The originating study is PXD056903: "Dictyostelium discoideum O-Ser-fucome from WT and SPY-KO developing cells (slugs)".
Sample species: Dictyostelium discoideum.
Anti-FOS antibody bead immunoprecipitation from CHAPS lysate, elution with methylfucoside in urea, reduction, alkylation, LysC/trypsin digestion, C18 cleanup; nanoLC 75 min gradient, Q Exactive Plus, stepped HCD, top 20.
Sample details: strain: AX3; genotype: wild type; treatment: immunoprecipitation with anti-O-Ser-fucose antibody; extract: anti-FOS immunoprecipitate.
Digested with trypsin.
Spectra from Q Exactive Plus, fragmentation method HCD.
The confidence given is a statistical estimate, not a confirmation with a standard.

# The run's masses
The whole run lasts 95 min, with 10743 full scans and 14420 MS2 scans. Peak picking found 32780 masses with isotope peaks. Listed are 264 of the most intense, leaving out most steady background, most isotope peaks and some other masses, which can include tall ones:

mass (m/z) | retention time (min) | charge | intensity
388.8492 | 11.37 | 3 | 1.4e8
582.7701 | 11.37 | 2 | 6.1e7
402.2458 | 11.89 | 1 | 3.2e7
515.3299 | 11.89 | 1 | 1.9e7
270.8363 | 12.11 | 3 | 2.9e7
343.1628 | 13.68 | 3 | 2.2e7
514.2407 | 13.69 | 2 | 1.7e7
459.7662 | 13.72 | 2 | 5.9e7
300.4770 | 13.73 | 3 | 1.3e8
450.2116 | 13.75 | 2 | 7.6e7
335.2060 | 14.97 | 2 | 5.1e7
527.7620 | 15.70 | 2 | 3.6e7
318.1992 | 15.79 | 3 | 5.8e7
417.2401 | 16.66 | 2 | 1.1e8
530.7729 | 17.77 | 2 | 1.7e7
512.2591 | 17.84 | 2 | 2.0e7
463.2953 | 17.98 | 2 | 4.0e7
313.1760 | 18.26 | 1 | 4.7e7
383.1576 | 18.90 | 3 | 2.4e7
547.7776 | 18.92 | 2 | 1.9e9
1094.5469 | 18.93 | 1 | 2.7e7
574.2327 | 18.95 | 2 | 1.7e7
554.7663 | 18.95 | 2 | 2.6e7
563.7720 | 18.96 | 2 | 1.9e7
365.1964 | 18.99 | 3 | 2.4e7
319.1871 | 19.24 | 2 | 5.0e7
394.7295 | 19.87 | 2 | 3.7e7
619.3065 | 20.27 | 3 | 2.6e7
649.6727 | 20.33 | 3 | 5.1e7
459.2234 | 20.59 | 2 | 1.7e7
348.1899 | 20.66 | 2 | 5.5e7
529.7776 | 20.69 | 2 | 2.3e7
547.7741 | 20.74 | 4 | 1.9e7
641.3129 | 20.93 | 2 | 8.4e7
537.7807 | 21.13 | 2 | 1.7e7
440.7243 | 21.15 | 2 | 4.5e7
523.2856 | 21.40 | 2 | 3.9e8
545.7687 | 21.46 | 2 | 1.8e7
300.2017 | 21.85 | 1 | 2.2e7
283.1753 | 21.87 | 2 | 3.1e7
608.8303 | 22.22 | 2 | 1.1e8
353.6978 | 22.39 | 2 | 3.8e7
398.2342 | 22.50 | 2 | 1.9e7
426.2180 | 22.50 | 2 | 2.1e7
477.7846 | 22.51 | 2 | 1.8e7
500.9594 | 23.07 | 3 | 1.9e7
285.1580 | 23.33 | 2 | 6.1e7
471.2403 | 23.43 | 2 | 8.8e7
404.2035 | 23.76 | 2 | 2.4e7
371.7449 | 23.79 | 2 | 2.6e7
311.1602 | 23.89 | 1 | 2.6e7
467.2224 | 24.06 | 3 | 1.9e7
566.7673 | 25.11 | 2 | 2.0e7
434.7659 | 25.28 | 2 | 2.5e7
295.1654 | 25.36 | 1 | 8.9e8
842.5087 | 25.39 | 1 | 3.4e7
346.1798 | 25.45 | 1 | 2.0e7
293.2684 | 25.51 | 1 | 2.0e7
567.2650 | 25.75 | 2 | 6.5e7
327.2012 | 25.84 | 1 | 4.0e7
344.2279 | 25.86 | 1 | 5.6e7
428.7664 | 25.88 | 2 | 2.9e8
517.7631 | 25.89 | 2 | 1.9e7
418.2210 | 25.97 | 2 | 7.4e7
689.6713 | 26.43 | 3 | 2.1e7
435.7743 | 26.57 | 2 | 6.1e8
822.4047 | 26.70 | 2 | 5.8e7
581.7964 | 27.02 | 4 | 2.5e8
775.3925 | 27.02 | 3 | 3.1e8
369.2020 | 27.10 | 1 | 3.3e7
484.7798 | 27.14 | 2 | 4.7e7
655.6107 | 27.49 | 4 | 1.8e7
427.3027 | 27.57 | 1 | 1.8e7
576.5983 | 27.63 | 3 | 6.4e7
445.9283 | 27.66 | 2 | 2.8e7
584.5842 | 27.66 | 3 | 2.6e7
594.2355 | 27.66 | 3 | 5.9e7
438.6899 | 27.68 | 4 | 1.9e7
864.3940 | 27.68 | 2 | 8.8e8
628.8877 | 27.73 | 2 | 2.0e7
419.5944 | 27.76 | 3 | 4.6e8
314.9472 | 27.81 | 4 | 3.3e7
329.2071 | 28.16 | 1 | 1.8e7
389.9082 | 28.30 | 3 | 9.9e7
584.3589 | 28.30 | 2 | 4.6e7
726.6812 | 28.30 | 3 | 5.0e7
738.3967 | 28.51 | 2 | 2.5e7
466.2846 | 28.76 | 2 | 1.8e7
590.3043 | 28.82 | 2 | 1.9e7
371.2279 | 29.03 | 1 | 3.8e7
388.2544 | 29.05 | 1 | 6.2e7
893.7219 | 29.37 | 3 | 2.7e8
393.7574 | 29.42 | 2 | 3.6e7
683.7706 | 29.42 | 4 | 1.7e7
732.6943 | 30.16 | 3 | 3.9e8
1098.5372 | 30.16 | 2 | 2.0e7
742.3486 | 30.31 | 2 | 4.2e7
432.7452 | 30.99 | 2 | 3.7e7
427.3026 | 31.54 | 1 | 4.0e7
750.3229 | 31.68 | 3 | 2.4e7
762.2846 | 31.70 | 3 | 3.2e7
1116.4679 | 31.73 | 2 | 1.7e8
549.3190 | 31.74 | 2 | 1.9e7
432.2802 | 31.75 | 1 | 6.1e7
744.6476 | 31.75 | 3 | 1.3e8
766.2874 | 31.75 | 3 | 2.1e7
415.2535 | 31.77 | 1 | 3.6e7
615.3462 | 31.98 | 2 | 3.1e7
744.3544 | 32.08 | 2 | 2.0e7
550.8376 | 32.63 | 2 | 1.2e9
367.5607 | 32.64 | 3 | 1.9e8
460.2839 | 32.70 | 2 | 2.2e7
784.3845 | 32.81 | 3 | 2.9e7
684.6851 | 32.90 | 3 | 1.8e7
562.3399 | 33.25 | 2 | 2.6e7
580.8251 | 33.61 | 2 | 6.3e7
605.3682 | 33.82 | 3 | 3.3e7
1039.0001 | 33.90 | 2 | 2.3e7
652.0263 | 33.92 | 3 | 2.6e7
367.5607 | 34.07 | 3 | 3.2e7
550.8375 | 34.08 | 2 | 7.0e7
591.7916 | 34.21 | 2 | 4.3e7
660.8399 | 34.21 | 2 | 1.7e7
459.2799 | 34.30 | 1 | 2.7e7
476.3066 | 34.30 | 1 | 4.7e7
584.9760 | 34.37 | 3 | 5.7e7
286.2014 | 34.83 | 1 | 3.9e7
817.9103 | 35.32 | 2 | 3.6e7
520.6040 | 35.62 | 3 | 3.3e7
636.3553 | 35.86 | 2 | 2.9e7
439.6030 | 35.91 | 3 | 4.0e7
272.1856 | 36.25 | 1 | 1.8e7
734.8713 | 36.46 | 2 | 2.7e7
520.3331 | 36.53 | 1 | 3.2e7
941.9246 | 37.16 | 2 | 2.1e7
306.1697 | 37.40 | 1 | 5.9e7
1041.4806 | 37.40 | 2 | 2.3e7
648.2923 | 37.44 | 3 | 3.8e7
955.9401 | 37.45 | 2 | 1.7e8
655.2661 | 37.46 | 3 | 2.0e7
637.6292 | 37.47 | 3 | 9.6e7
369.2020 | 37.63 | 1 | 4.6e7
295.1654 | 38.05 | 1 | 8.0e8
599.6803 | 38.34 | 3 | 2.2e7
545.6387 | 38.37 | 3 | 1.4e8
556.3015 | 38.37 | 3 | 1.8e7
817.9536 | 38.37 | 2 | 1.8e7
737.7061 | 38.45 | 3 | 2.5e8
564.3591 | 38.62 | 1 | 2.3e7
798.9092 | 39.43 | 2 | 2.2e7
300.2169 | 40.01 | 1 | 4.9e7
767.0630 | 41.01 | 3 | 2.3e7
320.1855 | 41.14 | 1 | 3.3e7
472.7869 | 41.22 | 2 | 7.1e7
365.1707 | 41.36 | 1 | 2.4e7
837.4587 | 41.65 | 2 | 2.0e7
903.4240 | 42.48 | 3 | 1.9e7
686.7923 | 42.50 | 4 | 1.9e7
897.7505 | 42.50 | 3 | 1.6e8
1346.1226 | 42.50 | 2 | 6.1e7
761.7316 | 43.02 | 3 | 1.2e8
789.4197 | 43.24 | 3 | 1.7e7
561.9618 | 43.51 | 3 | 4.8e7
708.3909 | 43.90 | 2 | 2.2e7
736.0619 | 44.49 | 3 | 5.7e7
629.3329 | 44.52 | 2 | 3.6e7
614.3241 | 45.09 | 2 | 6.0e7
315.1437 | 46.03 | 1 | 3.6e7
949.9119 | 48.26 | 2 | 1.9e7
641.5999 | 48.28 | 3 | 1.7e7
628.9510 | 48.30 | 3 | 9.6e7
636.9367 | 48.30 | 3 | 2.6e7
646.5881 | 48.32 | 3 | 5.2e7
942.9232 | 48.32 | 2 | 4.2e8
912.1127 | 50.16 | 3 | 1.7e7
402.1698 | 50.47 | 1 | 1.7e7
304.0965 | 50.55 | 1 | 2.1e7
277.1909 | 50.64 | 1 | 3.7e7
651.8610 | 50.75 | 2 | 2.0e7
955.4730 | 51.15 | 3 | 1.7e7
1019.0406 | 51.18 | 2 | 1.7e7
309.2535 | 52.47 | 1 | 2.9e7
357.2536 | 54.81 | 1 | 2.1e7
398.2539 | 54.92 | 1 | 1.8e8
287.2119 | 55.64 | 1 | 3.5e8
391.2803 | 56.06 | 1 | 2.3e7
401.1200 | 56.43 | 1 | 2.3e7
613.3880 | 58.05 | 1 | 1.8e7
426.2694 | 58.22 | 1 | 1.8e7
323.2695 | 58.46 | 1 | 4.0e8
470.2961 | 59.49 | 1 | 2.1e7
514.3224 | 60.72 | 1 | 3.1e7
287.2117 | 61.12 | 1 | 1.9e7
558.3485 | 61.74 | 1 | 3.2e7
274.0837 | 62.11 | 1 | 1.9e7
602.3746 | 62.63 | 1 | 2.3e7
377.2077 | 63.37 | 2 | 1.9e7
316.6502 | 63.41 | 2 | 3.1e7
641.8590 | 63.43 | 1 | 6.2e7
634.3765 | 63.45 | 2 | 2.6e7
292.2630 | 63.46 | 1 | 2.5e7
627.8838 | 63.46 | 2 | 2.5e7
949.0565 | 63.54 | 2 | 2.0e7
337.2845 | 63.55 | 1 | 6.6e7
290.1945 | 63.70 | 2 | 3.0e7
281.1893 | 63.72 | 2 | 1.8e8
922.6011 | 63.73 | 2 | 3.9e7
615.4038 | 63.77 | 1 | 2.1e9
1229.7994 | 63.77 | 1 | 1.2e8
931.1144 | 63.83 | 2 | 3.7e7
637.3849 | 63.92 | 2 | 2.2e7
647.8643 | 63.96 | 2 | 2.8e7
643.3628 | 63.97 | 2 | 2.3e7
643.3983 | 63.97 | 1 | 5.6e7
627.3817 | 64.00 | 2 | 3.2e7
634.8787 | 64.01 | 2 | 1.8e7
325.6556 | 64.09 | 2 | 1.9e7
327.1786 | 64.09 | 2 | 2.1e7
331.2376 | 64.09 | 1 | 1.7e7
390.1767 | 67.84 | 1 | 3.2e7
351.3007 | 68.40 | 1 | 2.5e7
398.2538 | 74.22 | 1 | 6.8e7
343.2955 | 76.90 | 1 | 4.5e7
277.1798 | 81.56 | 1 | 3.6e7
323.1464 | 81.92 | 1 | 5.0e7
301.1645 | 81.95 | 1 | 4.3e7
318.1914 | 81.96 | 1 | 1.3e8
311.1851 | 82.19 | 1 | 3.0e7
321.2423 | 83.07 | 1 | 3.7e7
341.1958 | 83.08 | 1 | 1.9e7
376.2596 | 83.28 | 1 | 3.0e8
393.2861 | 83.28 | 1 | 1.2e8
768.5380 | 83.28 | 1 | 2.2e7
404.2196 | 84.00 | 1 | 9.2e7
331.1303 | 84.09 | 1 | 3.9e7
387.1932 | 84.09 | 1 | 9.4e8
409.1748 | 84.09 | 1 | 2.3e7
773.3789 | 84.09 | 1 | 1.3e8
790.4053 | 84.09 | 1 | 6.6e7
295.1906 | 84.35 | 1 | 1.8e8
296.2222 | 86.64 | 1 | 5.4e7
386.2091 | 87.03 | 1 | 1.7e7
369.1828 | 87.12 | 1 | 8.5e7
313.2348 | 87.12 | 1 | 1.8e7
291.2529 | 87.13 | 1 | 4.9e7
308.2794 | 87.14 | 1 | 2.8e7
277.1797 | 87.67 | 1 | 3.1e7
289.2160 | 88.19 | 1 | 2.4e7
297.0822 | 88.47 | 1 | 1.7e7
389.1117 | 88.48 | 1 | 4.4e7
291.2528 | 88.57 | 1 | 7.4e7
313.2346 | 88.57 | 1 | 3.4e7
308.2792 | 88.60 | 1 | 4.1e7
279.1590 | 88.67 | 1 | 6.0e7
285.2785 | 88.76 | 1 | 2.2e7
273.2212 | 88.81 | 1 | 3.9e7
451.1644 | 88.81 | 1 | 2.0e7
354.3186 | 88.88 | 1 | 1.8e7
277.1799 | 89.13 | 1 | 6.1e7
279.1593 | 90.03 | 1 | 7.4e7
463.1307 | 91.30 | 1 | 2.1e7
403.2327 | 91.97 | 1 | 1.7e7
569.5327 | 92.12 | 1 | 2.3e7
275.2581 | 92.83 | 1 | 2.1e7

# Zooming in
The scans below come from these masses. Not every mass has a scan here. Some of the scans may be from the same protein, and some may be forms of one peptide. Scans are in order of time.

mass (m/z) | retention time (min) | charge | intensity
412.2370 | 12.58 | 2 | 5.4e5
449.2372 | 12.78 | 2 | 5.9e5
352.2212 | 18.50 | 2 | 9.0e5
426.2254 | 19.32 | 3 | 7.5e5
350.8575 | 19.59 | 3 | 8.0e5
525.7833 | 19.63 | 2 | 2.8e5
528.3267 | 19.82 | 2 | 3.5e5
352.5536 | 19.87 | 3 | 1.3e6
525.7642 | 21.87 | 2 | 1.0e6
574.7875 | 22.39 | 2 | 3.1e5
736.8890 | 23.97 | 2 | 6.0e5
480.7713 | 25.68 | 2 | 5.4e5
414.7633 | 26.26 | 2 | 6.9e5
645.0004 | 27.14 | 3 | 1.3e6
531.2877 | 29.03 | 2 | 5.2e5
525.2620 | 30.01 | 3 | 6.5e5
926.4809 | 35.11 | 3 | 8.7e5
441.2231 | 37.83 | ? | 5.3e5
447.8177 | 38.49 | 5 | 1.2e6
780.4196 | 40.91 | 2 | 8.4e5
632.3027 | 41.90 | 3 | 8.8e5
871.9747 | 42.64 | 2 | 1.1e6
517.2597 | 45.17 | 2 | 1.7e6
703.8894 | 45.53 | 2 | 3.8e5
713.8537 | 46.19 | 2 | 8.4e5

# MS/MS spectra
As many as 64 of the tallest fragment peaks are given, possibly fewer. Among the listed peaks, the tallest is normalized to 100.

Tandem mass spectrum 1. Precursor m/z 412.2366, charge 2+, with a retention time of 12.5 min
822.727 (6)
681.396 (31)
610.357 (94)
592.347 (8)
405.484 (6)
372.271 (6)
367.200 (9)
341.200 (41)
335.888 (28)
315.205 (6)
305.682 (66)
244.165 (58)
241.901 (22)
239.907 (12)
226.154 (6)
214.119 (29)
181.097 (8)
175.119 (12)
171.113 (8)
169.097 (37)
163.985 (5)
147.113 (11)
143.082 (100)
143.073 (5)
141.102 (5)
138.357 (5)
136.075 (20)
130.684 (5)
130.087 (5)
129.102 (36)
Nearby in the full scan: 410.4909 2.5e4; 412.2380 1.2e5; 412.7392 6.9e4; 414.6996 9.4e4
Best match: AAAPTPAPK - 99%
Assigned peaks:
y_1-H2O 129.102
y_1-NH3 130.087
internal AP-CO 141.102
b_2 143.082
y_1 147.113
internal AP 169.097
b_3 214.119
y_2-H2O 226.154
y_2 244.165
y_6++ 305.682
y_3 315.205
y_7++ 341.200
internal APTP 367.200
y_6-H2O 592.347
y_6 610.357
y_7 681.396

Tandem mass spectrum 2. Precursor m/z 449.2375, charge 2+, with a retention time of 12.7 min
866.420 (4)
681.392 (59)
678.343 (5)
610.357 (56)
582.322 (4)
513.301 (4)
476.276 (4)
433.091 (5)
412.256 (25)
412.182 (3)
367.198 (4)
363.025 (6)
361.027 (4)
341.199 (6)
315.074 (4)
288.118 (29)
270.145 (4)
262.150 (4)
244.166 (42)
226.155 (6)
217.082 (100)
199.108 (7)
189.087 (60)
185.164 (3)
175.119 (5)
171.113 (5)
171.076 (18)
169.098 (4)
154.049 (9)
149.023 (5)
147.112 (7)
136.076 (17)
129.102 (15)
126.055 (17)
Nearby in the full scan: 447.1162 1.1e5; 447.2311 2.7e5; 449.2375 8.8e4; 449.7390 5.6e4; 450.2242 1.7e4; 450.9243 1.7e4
Best match: SEAPTPAPK - 99%
Assigned peaks:
y_1-H2O 129.102
y_1 147.112
internal AP 169.098
internal PT-CO 171.113
a_2 189.087
internal PT 199.108
b_2 217.082
y_2-H2O 226.155
y_2 244.166
internal APT 270.145
b_3 288.118
y_7++ 341.199
internal APTP 367.198
y_4 412.256
y_5 513.301
y_6 610.357
y_7 681.392

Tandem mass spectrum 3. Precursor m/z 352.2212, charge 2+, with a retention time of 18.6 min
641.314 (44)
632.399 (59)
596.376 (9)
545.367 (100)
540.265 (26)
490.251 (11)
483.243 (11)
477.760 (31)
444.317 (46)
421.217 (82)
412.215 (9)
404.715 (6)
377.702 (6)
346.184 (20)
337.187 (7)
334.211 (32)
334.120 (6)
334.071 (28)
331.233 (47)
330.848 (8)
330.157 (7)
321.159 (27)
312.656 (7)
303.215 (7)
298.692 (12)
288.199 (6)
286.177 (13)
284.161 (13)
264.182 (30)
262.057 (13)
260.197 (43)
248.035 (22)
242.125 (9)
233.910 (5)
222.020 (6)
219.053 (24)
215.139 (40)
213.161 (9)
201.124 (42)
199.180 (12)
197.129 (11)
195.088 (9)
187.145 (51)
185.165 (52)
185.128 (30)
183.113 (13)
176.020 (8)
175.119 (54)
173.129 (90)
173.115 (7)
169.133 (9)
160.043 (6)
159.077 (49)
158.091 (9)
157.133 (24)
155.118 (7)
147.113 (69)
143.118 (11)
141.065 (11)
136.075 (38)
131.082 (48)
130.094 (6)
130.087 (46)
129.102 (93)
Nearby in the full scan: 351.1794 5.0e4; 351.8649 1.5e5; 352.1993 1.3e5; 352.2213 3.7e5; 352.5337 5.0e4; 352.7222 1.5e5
Best match: ASTIALK - 95%
Assigned peaks:
y_1-H2O 129.102
y_1-NH3 130.087
a_2 131.082
b_2-H2O 141.065
y_1 147.113
b_2 159.077
y_2 260.197
y_5-H2O++ 264.182
internal TIA 286.177
y_3 331.233
y_4 444.317
y_5 545.367
y_6 632.399
Probably mixed in: VLSLTGHGNR [z=3] - y_1 175.119, b_2 213.161, y_3 346.184, y_4 483.243, y_5 540.265, y_6 641.314

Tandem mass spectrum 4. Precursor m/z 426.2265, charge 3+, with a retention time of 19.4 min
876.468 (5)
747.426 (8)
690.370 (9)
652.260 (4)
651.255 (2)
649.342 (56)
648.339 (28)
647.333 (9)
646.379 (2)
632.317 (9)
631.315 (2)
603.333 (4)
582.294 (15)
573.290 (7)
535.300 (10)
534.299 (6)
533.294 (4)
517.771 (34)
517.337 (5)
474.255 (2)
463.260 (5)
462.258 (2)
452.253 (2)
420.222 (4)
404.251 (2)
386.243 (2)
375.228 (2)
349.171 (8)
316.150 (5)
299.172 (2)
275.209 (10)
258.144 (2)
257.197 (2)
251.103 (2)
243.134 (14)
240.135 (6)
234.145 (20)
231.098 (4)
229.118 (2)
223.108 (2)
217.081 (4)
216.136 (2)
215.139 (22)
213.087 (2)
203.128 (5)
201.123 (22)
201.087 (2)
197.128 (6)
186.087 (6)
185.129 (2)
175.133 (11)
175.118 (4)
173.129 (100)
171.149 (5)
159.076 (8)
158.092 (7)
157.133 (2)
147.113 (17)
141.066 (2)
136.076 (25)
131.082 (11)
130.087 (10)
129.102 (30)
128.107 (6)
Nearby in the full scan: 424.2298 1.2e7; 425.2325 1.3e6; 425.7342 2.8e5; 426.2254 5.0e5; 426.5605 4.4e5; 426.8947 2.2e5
Best match: LESAETELEKK - 99%
Assigned peaks:
y_1-H2O 129.102
y_1-NH3 130.087
y_1 147.113
a_2 215.139
b_2 243.134
y_2-H2O 257.197
y_2 275.209
y_3-H2O 386.243
y_3 404.251
precursor-H2O+++ 420.222
y_8++ 474.255
y_4 517.337
y_9++ 517.771
y_10-H2O++ 573.290
y_10++ 582.294
y_5 646.379
y_6 747.426
y_7 876.468

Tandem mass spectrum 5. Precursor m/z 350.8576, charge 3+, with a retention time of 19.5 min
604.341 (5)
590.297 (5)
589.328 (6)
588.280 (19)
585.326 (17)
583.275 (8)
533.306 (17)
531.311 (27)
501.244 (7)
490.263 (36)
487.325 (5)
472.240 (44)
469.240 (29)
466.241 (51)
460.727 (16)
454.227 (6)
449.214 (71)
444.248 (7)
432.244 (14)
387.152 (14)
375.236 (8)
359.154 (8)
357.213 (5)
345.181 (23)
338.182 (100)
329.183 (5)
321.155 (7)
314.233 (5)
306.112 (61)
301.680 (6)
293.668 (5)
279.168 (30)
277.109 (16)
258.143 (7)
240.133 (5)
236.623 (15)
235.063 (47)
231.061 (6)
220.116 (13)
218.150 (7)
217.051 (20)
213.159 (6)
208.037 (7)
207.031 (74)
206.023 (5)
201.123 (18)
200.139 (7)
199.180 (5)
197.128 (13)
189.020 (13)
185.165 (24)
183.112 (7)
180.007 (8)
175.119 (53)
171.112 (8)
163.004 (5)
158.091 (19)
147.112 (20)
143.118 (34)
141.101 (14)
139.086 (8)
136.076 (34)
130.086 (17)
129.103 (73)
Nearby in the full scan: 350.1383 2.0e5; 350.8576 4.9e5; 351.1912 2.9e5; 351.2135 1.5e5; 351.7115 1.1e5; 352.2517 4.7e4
Best match: LKDDLQYR - 99%
Assigned peaks:
imm(Y) 136.076
y_1-NH3 158.091
y_1 175.119
b_4++ 236.623
y_2-NH3 321.155
y_2 338.182
precursor-NH3+++ 345.181
b_3 357.213
internal KDD 359.154
a_4 444.248
y_3-NH3 449.214
b_4-H2O 454.227
y_7-NH3++ 460.727
y_3 466.241
y_7++ 469.240
b_4 472.240
b_5 585.326

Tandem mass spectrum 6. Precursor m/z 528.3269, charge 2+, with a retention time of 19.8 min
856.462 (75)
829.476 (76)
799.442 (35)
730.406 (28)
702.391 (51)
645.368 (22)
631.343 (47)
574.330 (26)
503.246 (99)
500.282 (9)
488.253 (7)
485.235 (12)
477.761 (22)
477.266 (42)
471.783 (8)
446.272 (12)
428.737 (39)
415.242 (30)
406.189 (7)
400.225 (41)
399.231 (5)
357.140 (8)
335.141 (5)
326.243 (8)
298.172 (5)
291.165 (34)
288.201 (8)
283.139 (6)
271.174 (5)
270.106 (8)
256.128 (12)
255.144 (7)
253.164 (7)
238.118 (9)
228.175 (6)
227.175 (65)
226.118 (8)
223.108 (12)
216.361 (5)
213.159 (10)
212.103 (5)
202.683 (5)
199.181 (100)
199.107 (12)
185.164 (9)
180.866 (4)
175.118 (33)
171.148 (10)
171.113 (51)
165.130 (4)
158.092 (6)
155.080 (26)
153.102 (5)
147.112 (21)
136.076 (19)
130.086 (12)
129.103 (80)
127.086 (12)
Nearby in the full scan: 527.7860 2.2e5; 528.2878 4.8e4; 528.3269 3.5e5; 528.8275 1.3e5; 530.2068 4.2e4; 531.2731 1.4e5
Best match: LIVVKPDGSK - 99%
Assigned peaks:
y_1-H2O 129.103
y_1-NH3 130.086
y_1 147.112
internal IV-CO 185.164
a_2 199.181
internal IV 213.159
b_2 227.175
internal PDG 270.106
y_3 291.165
b_3 326.243
internal PDGS 357.140
y_4 406.189
y_8++ 415.242
b_9-H2O++ 446.272
y_9++ 471.783
y_5-H2O 485.235
y_5 503.246
y_6 631.343
y_7 730.406
y_8 829.476
Probably mixed in: TPGPGAQSALR [z=2] - y_1 175.118, b_2 199.107, b_3 256.128, y_2 288.201, y_5 574.330, y_6 645.368, y_7 702.391, y_8 799.442, y_9 856.462

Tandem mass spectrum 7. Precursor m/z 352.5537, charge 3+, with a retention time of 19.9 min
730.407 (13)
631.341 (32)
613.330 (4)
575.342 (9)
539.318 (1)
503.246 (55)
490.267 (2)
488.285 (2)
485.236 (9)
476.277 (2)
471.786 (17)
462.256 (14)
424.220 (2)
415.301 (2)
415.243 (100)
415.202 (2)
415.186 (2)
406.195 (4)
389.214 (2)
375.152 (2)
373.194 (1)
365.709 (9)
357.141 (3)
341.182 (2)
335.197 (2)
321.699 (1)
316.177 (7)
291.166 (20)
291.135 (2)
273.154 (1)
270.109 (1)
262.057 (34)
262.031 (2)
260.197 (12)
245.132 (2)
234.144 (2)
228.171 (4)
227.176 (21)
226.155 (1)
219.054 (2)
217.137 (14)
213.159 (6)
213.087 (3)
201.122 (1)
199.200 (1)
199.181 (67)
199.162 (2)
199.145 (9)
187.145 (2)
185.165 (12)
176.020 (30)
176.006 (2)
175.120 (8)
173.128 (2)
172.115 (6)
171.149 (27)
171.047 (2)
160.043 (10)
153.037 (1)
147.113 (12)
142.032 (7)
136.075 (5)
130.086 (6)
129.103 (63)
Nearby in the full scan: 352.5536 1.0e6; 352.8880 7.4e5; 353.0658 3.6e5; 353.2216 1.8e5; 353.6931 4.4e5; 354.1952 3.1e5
Same neutral mass as scan 6, at another charge and at about the same time. Shared peaks include that scan's y_1, y_3, y_4, y_5, y_6, y_7, y_8++ and y_9++.
Best match: LIVVKPDGSK - 99%
Assigned peaks:
y_1-H2O 129.103
y_1-NH3 130.086
y_1 147.113
internal VV-CO 171.149
internal IV-CO 185.165
internal VV 199.145
a_2 199.181
internal PD 213.087
internal IV 213.159
internal KP 226.155
b_2 227.176
internal VK 228.171
y_2 234.144
internal PDG 270.109
y_3-H2O 273.154
y_3 291.166
y_6++ 316.177
internal KPD 341.182
internal PDGS 357.141
y_7++ 365.709
y_4 406.195
y_8++ 415.243
y_9++ 471.786
y_5-H2O 485.236
y_5 503.246
y_6-H2O 613.330
y_6 631.341
y_7 730.407

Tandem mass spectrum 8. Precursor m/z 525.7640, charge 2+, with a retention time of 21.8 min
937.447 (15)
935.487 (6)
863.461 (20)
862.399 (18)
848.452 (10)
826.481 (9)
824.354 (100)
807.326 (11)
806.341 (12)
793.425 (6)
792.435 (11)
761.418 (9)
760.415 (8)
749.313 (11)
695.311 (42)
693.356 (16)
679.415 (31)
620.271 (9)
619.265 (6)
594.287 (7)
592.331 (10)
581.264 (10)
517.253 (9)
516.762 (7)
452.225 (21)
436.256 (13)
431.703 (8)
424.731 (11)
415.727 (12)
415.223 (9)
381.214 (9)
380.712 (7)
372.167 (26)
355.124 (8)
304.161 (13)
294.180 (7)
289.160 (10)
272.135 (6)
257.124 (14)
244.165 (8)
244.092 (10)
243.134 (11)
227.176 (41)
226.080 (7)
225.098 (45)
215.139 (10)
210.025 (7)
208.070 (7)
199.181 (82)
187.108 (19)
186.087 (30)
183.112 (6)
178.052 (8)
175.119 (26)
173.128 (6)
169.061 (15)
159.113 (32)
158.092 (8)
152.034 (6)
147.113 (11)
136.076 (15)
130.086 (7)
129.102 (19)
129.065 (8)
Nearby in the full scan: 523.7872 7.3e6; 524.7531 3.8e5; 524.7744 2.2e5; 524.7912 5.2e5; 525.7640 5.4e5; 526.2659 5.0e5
Best match: LLENEYNR - 99%
Assigned peaks:
imm(Y) 136.076
y_1-NH3 158.092
y_1 175.119
a_2 199.181
internal LE-CO 215.139
internal EN-H2O 226.080
b_2 227.176
internal LE 243.134
internal EN 244.092
y_2-NH3 272.135
y_2 289.160
y_3 452.225
precursor-H2O++ 516.762
precursor-NH3++ 517.253
y_4 581.264
y_5 695.311
y_6-H2O 806.341
y_6-NH3 807.326
y_6 824.354
y_7 937.447

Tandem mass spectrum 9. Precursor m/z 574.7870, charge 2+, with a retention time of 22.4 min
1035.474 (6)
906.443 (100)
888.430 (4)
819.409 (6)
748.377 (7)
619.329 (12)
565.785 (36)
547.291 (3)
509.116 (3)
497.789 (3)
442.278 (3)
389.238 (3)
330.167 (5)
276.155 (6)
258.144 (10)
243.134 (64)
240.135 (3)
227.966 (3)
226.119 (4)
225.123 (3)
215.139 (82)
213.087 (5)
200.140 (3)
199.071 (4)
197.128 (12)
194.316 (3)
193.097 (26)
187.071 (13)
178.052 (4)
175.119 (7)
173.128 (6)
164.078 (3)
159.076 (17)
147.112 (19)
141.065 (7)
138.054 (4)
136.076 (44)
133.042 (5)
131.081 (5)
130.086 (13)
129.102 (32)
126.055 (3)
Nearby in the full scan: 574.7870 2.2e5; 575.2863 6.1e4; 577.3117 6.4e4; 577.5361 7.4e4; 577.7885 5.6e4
Against scan 4, the neutral mass is about 128.10 Da lighter. The peaks in common include that scan's b_2 and y_1. Shifted by that mass: that scan's y_3 to 276.155 (y_2 here), y_4 to 389.238 (y_3 here), y_6 to 619.329 (y_5 here), y_7 to 748.377 (y_6 here).
Best match: LESAETELEK - 99%
Assigned peaks:
y_1-H2O 129.102
y_1-NH3 130.086
internal SA-CO 131.081
internal SA-H2O 141.065
y_1 147.112
internal SA 159.076
a_2 215.139
b_2-H2O 225.123
b_2 243.134
y_2-H2O 258.144
y_2 276.155
b_3 330.167
y_3 389.238
precursor-H2O++ 565.785
y_5 619.329
y_6 748.377
y_7 819.409
y_8-H2O 888.430
y_8 906.443
y_9 1035.474

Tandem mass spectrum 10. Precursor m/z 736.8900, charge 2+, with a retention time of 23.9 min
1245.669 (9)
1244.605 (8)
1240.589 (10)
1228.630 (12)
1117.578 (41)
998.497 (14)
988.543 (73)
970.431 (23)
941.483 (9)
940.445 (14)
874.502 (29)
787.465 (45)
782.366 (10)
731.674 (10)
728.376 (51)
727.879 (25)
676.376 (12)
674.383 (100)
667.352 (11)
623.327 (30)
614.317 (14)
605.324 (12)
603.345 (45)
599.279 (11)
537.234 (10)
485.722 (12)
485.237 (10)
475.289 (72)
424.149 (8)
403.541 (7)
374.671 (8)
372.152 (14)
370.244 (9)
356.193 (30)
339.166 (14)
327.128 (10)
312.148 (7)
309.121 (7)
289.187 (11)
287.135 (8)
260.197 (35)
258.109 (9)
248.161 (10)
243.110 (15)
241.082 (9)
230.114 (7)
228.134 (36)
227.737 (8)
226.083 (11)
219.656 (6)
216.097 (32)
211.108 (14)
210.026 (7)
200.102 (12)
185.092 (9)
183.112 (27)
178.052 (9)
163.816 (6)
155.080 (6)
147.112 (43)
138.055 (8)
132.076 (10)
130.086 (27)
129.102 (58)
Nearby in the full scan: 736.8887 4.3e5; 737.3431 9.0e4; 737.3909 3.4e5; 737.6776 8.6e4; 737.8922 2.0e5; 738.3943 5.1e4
Best match: LNQENSLAQSQLK - 99%
Assigned peaks:
y_1-H2O 129.102
y_1-NH3 130.086
y_1 147.112
internal AQ 200.102
b_2-NH3 211.108
internal QS 216.097
b_2 228.134
internal QE-CO 230.114
internal NQ 243.110
internal QE 258.109
y_2 260.197
internal AQS 287.135
b_3-NH3 339.166
b_3 356.193
y_3-H2O 370.244
internal NQE 372.152
y_4 475.289
b_4 485.237
b_5 599.279
y_5 603.345
y_11-H2O++ 614.317
y_11++ 623.327
y_6 674.383
precursor-H2O++ 727.879
precursor-NH3++ 728.376
b_7-NH3 782.366
y_7 787.465
y_8 874.502
y_9 988.543
b_9 998.497
y_10 1117.578
y_11-NH3 1228.630
Probably mixed in: RLPNADGTDNSVM[Oxidation]M[Oxidation]ATSQAAK [z=3] - y_3 289.187, y_6 605.324, b_6 667.352, b_9 940.445, y_9 970.431, b_12 1240.589

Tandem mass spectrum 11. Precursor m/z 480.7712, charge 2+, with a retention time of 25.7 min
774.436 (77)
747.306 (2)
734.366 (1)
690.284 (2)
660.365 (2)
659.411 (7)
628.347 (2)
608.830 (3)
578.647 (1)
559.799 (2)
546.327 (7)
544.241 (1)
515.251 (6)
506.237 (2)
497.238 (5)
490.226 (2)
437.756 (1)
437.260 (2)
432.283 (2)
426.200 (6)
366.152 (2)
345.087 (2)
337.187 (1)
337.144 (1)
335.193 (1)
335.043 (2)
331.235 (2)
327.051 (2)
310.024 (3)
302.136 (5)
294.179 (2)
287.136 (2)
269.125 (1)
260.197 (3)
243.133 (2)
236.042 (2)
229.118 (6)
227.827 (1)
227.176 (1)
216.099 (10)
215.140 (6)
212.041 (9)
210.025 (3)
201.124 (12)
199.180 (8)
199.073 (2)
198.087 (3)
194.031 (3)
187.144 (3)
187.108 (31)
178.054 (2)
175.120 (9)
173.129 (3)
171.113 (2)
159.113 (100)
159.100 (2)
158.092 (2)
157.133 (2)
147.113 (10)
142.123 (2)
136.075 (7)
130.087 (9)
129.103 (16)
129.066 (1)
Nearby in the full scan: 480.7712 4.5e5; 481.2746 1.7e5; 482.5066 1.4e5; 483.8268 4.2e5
Best match: SVDINTAIK - 99%
Assigned peaks:
y_1-H2O 129.103
y_1-NH3 130.087
y_1 147.113
a_2 159.113
b_2 187.108
internal NT-H2O 198.087
internal DI-CO 201.124
internal NT 216.099
internal DI 229.118
y_2 260.197
internal NTA-H2O 269.125
internal NTA 287.136
b_3 302.136
y_3 331.235
y_4 432.283
y_8++ 437.260
y_5 546.327
y_6 659.411
y_7 774.436

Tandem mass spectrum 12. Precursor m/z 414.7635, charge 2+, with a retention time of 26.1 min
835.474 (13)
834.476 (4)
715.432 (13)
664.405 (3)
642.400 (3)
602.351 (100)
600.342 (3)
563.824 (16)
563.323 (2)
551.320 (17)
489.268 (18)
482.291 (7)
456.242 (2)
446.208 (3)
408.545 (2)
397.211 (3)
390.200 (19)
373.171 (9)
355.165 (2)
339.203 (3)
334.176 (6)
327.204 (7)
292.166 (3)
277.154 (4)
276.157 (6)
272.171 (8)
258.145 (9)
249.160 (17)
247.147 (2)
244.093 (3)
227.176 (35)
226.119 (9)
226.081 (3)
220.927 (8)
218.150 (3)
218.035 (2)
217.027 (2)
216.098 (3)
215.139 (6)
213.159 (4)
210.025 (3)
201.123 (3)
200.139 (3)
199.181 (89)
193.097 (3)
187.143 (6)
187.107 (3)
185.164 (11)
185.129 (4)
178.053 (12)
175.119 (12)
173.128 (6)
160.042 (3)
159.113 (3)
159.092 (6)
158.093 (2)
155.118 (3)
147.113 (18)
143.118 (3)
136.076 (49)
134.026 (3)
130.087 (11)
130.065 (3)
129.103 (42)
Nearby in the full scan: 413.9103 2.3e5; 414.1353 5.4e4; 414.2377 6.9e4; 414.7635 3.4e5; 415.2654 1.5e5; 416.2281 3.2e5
Best match: LILVNEK - 95%
Assigned peaks:
y_1-H2O 129.103
y_1-NH3 130.087
y_1 147.113
internal LV-CO 185.164
a_2 199.181
internal LV 213.159
internal NE-CO 216.098
internal NE-H2O 226.081
b_2 227.176
internal NE 244.093
y_2-H2O 258.145
y_2 276.157
internal LVN 327.204
y_3-NH3 373.171
y_3 390.200
y_4 489.268
y_5 602.351
b_6-H2O 664.405
y_6 715.432

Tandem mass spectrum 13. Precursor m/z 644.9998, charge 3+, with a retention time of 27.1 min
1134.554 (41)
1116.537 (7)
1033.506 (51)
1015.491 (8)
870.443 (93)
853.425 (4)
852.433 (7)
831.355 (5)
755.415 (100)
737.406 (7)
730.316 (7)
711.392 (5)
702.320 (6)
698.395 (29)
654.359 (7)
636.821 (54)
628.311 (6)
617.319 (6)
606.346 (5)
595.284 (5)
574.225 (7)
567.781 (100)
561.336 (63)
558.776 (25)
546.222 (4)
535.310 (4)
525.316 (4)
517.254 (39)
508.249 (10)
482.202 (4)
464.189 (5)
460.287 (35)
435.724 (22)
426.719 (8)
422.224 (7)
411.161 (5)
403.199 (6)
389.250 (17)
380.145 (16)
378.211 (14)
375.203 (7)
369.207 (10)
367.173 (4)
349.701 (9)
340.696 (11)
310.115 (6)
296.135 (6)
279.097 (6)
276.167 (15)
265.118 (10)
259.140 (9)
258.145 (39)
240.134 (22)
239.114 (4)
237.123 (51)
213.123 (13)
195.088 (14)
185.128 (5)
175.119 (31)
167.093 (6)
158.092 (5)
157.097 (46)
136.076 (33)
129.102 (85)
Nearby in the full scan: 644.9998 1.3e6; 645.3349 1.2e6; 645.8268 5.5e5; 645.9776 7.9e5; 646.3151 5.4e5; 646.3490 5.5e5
Best match: RASPIESSQEEIAISTSK - 90%
Assigned peaks:
y_1-H2O 129.102
b_3++ 158.092
y_4 422.224
b_5 525.316
y_5 535.310
y_6 606.346
b_6 654.359
y_16++ 853.425

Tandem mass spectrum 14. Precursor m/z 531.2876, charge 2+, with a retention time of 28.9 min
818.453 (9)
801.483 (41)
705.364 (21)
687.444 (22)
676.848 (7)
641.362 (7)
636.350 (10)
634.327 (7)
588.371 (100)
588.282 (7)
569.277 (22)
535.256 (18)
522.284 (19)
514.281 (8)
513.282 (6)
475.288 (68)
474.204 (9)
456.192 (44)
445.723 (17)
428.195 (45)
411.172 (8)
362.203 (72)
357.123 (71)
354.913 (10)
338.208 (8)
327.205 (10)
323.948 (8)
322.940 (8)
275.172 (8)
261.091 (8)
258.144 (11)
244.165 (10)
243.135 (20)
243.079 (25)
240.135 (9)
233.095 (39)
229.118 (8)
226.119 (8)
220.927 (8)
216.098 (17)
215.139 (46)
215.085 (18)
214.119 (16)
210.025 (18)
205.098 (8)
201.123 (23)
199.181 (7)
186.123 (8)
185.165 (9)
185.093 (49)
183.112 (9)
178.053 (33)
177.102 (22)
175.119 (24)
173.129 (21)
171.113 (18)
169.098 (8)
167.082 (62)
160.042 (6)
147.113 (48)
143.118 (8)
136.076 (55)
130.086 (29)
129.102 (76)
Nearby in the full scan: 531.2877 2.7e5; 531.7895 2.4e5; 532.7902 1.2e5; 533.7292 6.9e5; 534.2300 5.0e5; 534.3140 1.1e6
Best match: EMNVLLSQK - 99%
Assigned peaks:
y_1-H2O 129.102
y_1-NH3 130.086
y_1 147.113
internal LS-CO 173.129
internal LS-H2O 183.112
internal NV-CO 186.123
internal LS 201.123
internal NV 214.119
internal SQ 216.098
a_2 233.095
b_2-H2O 243.079
y_2-NH3 258.144
b_2 261.091
y_2 275.172
internal NVL 327.205
b_3-H2O 357.123
y_3 362.203
b_4-H2O 456.192
b_4 474.204
y_4 475.288
precursor-H2O++ 522.284
b_5-H2O 569.277
y_5 588.371
y_6 687.444
y_7 801.483

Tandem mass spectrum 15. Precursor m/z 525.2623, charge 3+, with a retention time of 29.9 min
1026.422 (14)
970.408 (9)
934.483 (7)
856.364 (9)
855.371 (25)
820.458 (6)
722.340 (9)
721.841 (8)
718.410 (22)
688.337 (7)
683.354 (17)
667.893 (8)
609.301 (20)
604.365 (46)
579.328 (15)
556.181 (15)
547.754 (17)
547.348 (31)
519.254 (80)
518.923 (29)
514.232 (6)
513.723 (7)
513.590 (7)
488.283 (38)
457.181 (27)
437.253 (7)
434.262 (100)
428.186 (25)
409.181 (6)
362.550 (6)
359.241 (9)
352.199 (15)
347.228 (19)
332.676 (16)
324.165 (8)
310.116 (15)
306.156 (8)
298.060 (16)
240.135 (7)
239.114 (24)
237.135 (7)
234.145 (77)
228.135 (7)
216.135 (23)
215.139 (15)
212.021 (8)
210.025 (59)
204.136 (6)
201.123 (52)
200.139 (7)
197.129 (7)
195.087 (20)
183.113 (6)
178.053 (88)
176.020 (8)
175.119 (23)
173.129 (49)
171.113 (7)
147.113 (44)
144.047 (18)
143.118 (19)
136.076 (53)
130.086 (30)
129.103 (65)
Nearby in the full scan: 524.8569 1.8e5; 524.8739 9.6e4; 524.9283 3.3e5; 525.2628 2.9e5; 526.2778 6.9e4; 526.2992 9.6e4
Best match: LSVHGDMDNGLSISK as its M+1 isotope - 99%
Assigned peaks:
y_1-H2O 129.103
y_1-NH3 130.086
internal GL-CO 143.118
y_1 147.113
internal GL 171.113
a_2 173.129
b_2-H2O 183.113
internal HG 195.087
b_2 201.123
y_2-H2O 216.135
y_2 234.145
internal VH 237.135
internal SVH-H2O 306.156
internal HGD 310.116
internal SVH 324.165
y_3 347.228
internal VHGD 409.181
b_8++ 428.186
y_4 434.262
b_4 437.253
b_10++ 513.723
precursor-H2O+++ 518.923
precursor-NH3+++ 519.254
y_5 547.348
y_6 604.365
b_6 609.301
y_7 718.410
y_14-NH3++ 721.841
b_7-H2O 722.340
b_8 855.371
b_10 1026.422

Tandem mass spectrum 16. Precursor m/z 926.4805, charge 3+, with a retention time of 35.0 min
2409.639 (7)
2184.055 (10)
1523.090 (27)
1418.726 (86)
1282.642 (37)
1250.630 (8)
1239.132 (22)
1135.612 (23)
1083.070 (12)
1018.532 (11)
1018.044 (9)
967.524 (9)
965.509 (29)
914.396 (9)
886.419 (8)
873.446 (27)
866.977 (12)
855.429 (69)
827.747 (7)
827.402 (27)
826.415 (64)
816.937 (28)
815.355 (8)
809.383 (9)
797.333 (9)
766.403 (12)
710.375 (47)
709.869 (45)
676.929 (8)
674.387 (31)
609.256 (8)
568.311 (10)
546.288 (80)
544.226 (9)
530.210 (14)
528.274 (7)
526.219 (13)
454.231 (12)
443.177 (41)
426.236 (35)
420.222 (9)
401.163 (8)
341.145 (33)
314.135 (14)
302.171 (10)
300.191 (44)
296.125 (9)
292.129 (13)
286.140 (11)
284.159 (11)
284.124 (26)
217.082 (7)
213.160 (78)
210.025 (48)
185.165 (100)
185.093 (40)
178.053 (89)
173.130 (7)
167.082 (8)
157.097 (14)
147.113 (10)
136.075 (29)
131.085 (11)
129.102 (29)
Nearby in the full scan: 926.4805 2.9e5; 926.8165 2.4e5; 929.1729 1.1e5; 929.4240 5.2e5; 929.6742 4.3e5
Best match: LVSPSEETTTVTLPADGIYQKPSSAGK as its M+1 isotope - 99%
Assigned peaks:
y_1-H2O 129.102
imm(Y) 136.075
y_1 147.113
internal SP-CO 157.097
internal SP-H2O 167.082
internal SP 185.093
a_2 185.165
b_2 213.160
internal SE 217.082
internal PAD 284.124
internal VSP 284.159
internal DGI 286.140
internal YQ 292.129
internal PSE-H2O 296.125
b_3 300.191
internal TTV 302.171
internal PSE 314.135
internal PADG 341.145
internal YQK 420.222
internal PSEE 443.177
internal PADGI 454.231
y_6-H2O 528.274
internal PSEET 544.226
y_6 546.288
y_11++ 568.311
y_7 674.387
y_14++ 709.869
y_14++ M+1 710.375
y_15++ 766.403
y_16++ 816.937
y_24+++ 826.415
y_25+++ 855.429
y_9 965.509
y_19++ 967.524
y_20++ 1018.044
y_11 1135.612
y_24++ 1239.132
y_12 1250.630
y_25++ 1282.642
y_14 1418.726

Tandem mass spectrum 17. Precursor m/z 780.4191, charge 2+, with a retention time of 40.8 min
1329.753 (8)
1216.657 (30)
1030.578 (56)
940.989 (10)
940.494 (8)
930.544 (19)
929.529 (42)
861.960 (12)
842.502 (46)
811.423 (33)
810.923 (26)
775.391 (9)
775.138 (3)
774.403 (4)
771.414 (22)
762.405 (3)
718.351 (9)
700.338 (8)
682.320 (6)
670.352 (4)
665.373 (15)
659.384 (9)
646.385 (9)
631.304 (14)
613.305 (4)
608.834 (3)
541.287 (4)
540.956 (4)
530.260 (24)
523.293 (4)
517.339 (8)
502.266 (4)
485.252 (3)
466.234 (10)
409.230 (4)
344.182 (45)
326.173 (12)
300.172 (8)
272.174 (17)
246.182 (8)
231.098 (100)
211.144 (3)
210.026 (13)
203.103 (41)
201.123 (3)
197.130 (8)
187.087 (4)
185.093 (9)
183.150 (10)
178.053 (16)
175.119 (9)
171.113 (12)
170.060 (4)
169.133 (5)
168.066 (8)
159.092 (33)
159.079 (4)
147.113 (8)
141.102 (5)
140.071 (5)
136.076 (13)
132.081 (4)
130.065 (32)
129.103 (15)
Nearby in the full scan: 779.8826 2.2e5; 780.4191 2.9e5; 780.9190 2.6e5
Best match: TELWTSPVEGTIVK - 99%
Assigned peaks:
y_1-H2O 129.103
y_1 147.113
imm(W) 159.092
internal PV-CO 169.133
internal SP 185.093
internal PV 197.130
a_2 203.103
b_2 231.098
y_2 246.182
internal LW-CO 272.174
internal LW 300.172
b_3-H2O 326.173
b_3 344.182
a_4 502.266
y_5 517.339
b_4 530.260
y_11++ 608.834
b_5-H2O 613.305
b_5 631.304
y_6 646.385
y_12++ 665.373
b_6-H2O 700.338
b_6 718.351
precursor-H2O++ 771.414
y_8 842.502
y_9 929.529
y_10 1030.578
y_11 1216.657
y_12 1329.753

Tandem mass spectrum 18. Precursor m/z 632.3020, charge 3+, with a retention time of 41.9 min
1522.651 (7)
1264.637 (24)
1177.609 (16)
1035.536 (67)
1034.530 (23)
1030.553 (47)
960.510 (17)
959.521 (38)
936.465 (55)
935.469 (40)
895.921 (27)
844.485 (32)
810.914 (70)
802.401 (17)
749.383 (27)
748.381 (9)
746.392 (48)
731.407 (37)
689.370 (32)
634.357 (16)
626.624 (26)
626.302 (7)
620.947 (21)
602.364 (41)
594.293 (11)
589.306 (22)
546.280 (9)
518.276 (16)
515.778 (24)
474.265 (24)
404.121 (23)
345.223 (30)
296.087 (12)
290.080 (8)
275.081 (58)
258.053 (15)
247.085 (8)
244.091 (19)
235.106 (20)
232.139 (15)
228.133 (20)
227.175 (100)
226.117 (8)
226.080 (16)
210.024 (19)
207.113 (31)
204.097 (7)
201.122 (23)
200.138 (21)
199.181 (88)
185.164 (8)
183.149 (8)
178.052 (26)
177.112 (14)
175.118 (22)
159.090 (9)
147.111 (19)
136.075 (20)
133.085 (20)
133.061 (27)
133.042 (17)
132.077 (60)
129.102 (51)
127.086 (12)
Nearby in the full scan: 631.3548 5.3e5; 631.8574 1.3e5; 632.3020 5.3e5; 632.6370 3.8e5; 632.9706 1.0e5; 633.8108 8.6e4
Best match: NC[Carbamidomethyl]ENLSFADIEKEIGR - 99%
Assigned peaks:
imm(C(cam)) 133.042
y_1 175.118
y_2 232.139
a_2 247.085
b_2-NH3 258.053
b_2 275.081
y_3 345.223
b_3 404.121
y_4 474.265
y_9++ 515.778
y_10++ 589.306
y_5 602.364
precursor-H2O+++ 626.302
precursor-NH3+++ 626.624
y_12++ 689.370
y_6 731.407
y_13++ 746.392
y_14-NH3++ 802.401
y_14++ 810.914
y_7 844.485
y_8 959.521
y_9 1030.553
y_10 1177.609
y_11 1264.637

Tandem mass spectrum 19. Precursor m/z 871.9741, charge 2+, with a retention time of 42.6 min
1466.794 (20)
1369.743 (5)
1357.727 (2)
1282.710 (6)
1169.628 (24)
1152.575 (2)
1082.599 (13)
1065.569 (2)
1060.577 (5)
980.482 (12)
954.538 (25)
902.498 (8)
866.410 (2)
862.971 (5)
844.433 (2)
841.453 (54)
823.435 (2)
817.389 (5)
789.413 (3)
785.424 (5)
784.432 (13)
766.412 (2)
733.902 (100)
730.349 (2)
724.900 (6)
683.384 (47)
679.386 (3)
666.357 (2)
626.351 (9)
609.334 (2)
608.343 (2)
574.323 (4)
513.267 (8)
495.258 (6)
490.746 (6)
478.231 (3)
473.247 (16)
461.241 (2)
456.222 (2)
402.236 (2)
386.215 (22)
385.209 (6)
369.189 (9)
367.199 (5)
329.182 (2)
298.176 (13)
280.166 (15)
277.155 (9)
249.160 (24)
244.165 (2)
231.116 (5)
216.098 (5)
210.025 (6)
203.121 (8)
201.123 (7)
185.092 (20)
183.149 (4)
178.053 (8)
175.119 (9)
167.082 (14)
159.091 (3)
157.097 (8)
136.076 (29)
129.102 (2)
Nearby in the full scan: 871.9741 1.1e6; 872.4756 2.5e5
Best match: YIPSLSQIGTPLSPNR - 99%
Assigned peaks:
imm(Y) 136.076
internal PS-CO 157.097
internal PS-H2O 167.082
y_1 175.119
internal PS 185.092
internal SL 201.123
internal SQ 216.098
a_2 249.160
b_2 277.155
internal IPS-H2O 280.166
internal IPS 298.176
internal LSQ 329.182
y_3-NH3 369.189
internal PSLS 385.209
y_3 386.215
y_4-NH3 456.222
b_4 461.241
y_4 473.247
internal PSLSQ 513.267
b_5 574.323
internal PSLSQI 626.351
y_6-NH3 666.357
y_6 683.384
y_14-H2O++ 724.900
y_14++ 733.902
y_7 784.432
b_7 789.413
y_8-H2O 823.435
y_8 841.453
precursor-H2O++ 862.971
b_8 902.498
y_9 954.538
b_10 1060.577
y_10-NH3 1065.569
y_10 1082.599
y_11 1169.628
y_12 1282.710
b_13 1357.727
y_13 1369.743
y_14 1466.794

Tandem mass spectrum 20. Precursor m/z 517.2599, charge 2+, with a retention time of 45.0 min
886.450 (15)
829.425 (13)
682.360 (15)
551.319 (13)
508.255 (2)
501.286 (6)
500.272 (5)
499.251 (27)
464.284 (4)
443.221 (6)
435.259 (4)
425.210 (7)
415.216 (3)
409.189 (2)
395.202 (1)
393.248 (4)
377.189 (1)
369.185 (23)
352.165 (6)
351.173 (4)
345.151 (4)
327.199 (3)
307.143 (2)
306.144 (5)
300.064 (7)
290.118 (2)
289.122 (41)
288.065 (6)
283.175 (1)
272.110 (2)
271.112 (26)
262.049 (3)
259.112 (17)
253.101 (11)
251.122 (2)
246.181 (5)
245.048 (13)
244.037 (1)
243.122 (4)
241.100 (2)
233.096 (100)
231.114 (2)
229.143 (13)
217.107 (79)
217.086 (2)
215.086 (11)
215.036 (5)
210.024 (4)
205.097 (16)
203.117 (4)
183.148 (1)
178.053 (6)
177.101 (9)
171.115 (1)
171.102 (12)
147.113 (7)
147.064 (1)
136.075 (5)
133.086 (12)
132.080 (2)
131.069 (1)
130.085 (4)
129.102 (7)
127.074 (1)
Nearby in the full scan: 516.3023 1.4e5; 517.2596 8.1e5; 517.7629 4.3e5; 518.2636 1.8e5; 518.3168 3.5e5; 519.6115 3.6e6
Best match: FGFMSAFVK - 99%
Assigned peaks:
y_1-H2O 129.102
y_1-NH3 130.085
y_1 147.113
a_2 177.101
b_2 205.097
y_2 246.181
b_3 352.165
y_3 393.248
y_7++ 415.216
y_4 464.284
precursor-H2O++ 508.255
y_5 551.319
y_6 682.360
y_7 829.425
y_8 886.450

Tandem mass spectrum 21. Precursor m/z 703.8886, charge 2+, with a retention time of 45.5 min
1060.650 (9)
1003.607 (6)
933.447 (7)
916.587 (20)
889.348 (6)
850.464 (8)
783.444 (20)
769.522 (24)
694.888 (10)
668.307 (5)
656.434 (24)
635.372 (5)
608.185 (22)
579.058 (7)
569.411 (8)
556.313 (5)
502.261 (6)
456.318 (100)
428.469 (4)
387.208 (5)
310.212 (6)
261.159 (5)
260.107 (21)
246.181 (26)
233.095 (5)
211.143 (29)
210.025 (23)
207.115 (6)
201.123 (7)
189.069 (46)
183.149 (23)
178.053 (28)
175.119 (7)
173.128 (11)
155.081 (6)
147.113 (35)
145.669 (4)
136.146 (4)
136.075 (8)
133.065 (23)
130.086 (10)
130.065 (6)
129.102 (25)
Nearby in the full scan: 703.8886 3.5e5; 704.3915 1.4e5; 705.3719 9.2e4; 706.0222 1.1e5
Best match: MGASGSFLSIPIVK - 99%
Assigned peaks:
y_1-H2O 129.102
y_1-NH3 130.086
y_1 147.113
internal LS-CO 173.128
internal IP-CO 183.149
b_2 189.069
internal LS 201.123
internal IP 211.143
y_2 246.181
b_3 260.107
internal FL 261.159
internal PIV 310.212
y_4 456.318
y_6 656.434
precursor-H2O++ 694.888
y_7 769.522
y_8 916.587
b_10-H2O 933.447
y_10 1060.650

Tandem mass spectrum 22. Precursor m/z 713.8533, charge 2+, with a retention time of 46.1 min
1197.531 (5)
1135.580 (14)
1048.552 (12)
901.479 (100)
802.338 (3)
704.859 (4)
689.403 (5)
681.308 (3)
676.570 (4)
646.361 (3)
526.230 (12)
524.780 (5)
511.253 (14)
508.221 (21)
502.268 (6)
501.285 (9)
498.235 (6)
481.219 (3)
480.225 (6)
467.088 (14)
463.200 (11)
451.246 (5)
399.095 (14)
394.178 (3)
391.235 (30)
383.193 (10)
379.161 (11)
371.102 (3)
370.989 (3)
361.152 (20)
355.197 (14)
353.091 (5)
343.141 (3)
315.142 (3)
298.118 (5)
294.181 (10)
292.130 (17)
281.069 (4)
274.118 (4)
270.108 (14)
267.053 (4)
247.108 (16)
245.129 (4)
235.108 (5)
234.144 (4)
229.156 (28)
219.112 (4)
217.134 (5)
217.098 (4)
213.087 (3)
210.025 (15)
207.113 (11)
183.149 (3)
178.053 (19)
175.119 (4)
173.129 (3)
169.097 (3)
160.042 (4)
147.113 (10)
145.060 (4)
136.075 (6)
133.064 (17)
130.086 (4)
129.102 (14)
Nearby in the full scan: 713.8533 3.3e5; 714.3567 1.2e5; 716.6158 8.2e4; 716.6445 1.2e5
Best match: SGFSFPDGIQPFK - 99%
Assigned peaks:
y_1-H2O 129.102
y_1-NH3 130.086
b_2 145.060
y_1 147.113
internal FS-CO 207.113
internal PD 213.087
internal FS-H2O 217.098
internal FP-CO 217.134
internal FS 235.108
internal FP 245.129
internal PDG 270.108
b_3-H2O 274.118
b_3 292.130
y_2 294.181
b_4-H2O 361.152
b_4 379.161
internal PDGI 383.193
y_3 391.235
y_8++ 451.246
a_5 498.235
y_4-H2O 501.285
y_4-NH3 502.268
b_5-H2O 508.221
internal PDGIQ 511.253
y_9++ 524.780
b_5 526.230
y_6 689.403
precursor-H2O++ 704.859
y_8 901.479
y_9 1048.552
y_10 1135.580

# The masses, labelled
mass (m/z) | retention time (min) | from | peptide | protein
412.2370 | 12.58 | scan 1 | AAAPTPAPK | odhB
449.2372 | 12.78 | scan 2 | SEAPTPAPK | odhB
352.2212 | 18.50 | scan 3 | ASTIALK | odhB
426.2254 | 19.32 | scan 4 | LESAETELEKK | lmnB
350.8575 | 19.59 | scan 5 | LKDDLQYR | lmnB
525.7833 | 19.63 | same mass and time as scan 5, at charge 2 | LKDDLQYR | lmnB
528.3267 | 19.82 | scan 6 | LIVVKPDGSK | lmnB
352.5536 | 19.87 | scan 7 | LIVVKPDGSK | lmnB
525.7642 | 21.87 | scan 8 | LLENEYNR | lmnB
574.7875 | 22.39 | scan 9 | LESAETELEK | lmnB
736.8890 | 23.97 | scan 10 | LNQENSLAQSQLK | lmnB
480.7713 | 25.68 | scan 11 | SVDINTAIK | vta1
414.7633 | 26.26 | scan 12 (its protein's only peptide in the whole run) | LILVNEK | Uncharacterized protein (Q54FF8) (rests on one peptide)
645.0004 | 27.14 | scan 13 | RASPIESSQEEIAISTSK | lmnB
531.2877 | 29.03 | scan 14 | EMNVLLSQK | lmnB
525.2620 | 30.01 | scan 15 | LSVHGDMDNGLSISK as its M+1 isotope | lmnB
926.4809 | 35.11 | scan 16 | LVSPSEETTTVTLPADGIYQKPSSAGK as its M+1 isotope | lmnB
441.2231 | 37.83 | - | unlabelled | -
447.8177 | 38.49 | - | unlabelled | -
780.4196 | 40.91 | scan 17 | TELWTSPVEGTIVK | lmnB
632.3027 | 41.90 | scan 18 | NC[Carbamidomethyl]ENLSFADIEKEIGR | odhB
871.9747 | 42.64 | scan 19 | YIPSLSQIGTPLSPNR | lmnB
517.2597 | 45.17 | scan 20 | FGFMSAFVK | odhB
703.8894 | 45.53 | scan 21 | MGASGSFLSIPIVK | vta1
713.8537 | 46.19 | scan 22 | SGFSFPDGIQPFK | lmnB

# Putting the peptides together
- Scans 1, 2, 3, 18 and 20: 5 peptides of Dihydrolipoyllysine-residue succinyltransferase component of 2-oxoglutarate dehydrogenase complex, mitochondrial (odhB, Q869Y7). These scans cover residues 169-177, 190-198, 266-281 and 320-335 of its 439 residues.
- Scans 4, 5, 6, 7, 8, 9, 10, 13, 14, 15, 16, 17, 19 and 22: 13 peptides of Lamin-like protein (lmnB, Q54HI5). These scans cover residues 10-27, 110-125, 150-160, 235-247, 267-274, 285-292, 416-424, 603-617, 620-642 and 670-710 of its 716 residues.
- Scans 11 and 21: 2 peptides of Vacuolar protein sorting-associated protein VTA1 homolog (vta1, Q55B11). These scans cover residues 49-62 and 146-154 of its 550 residues.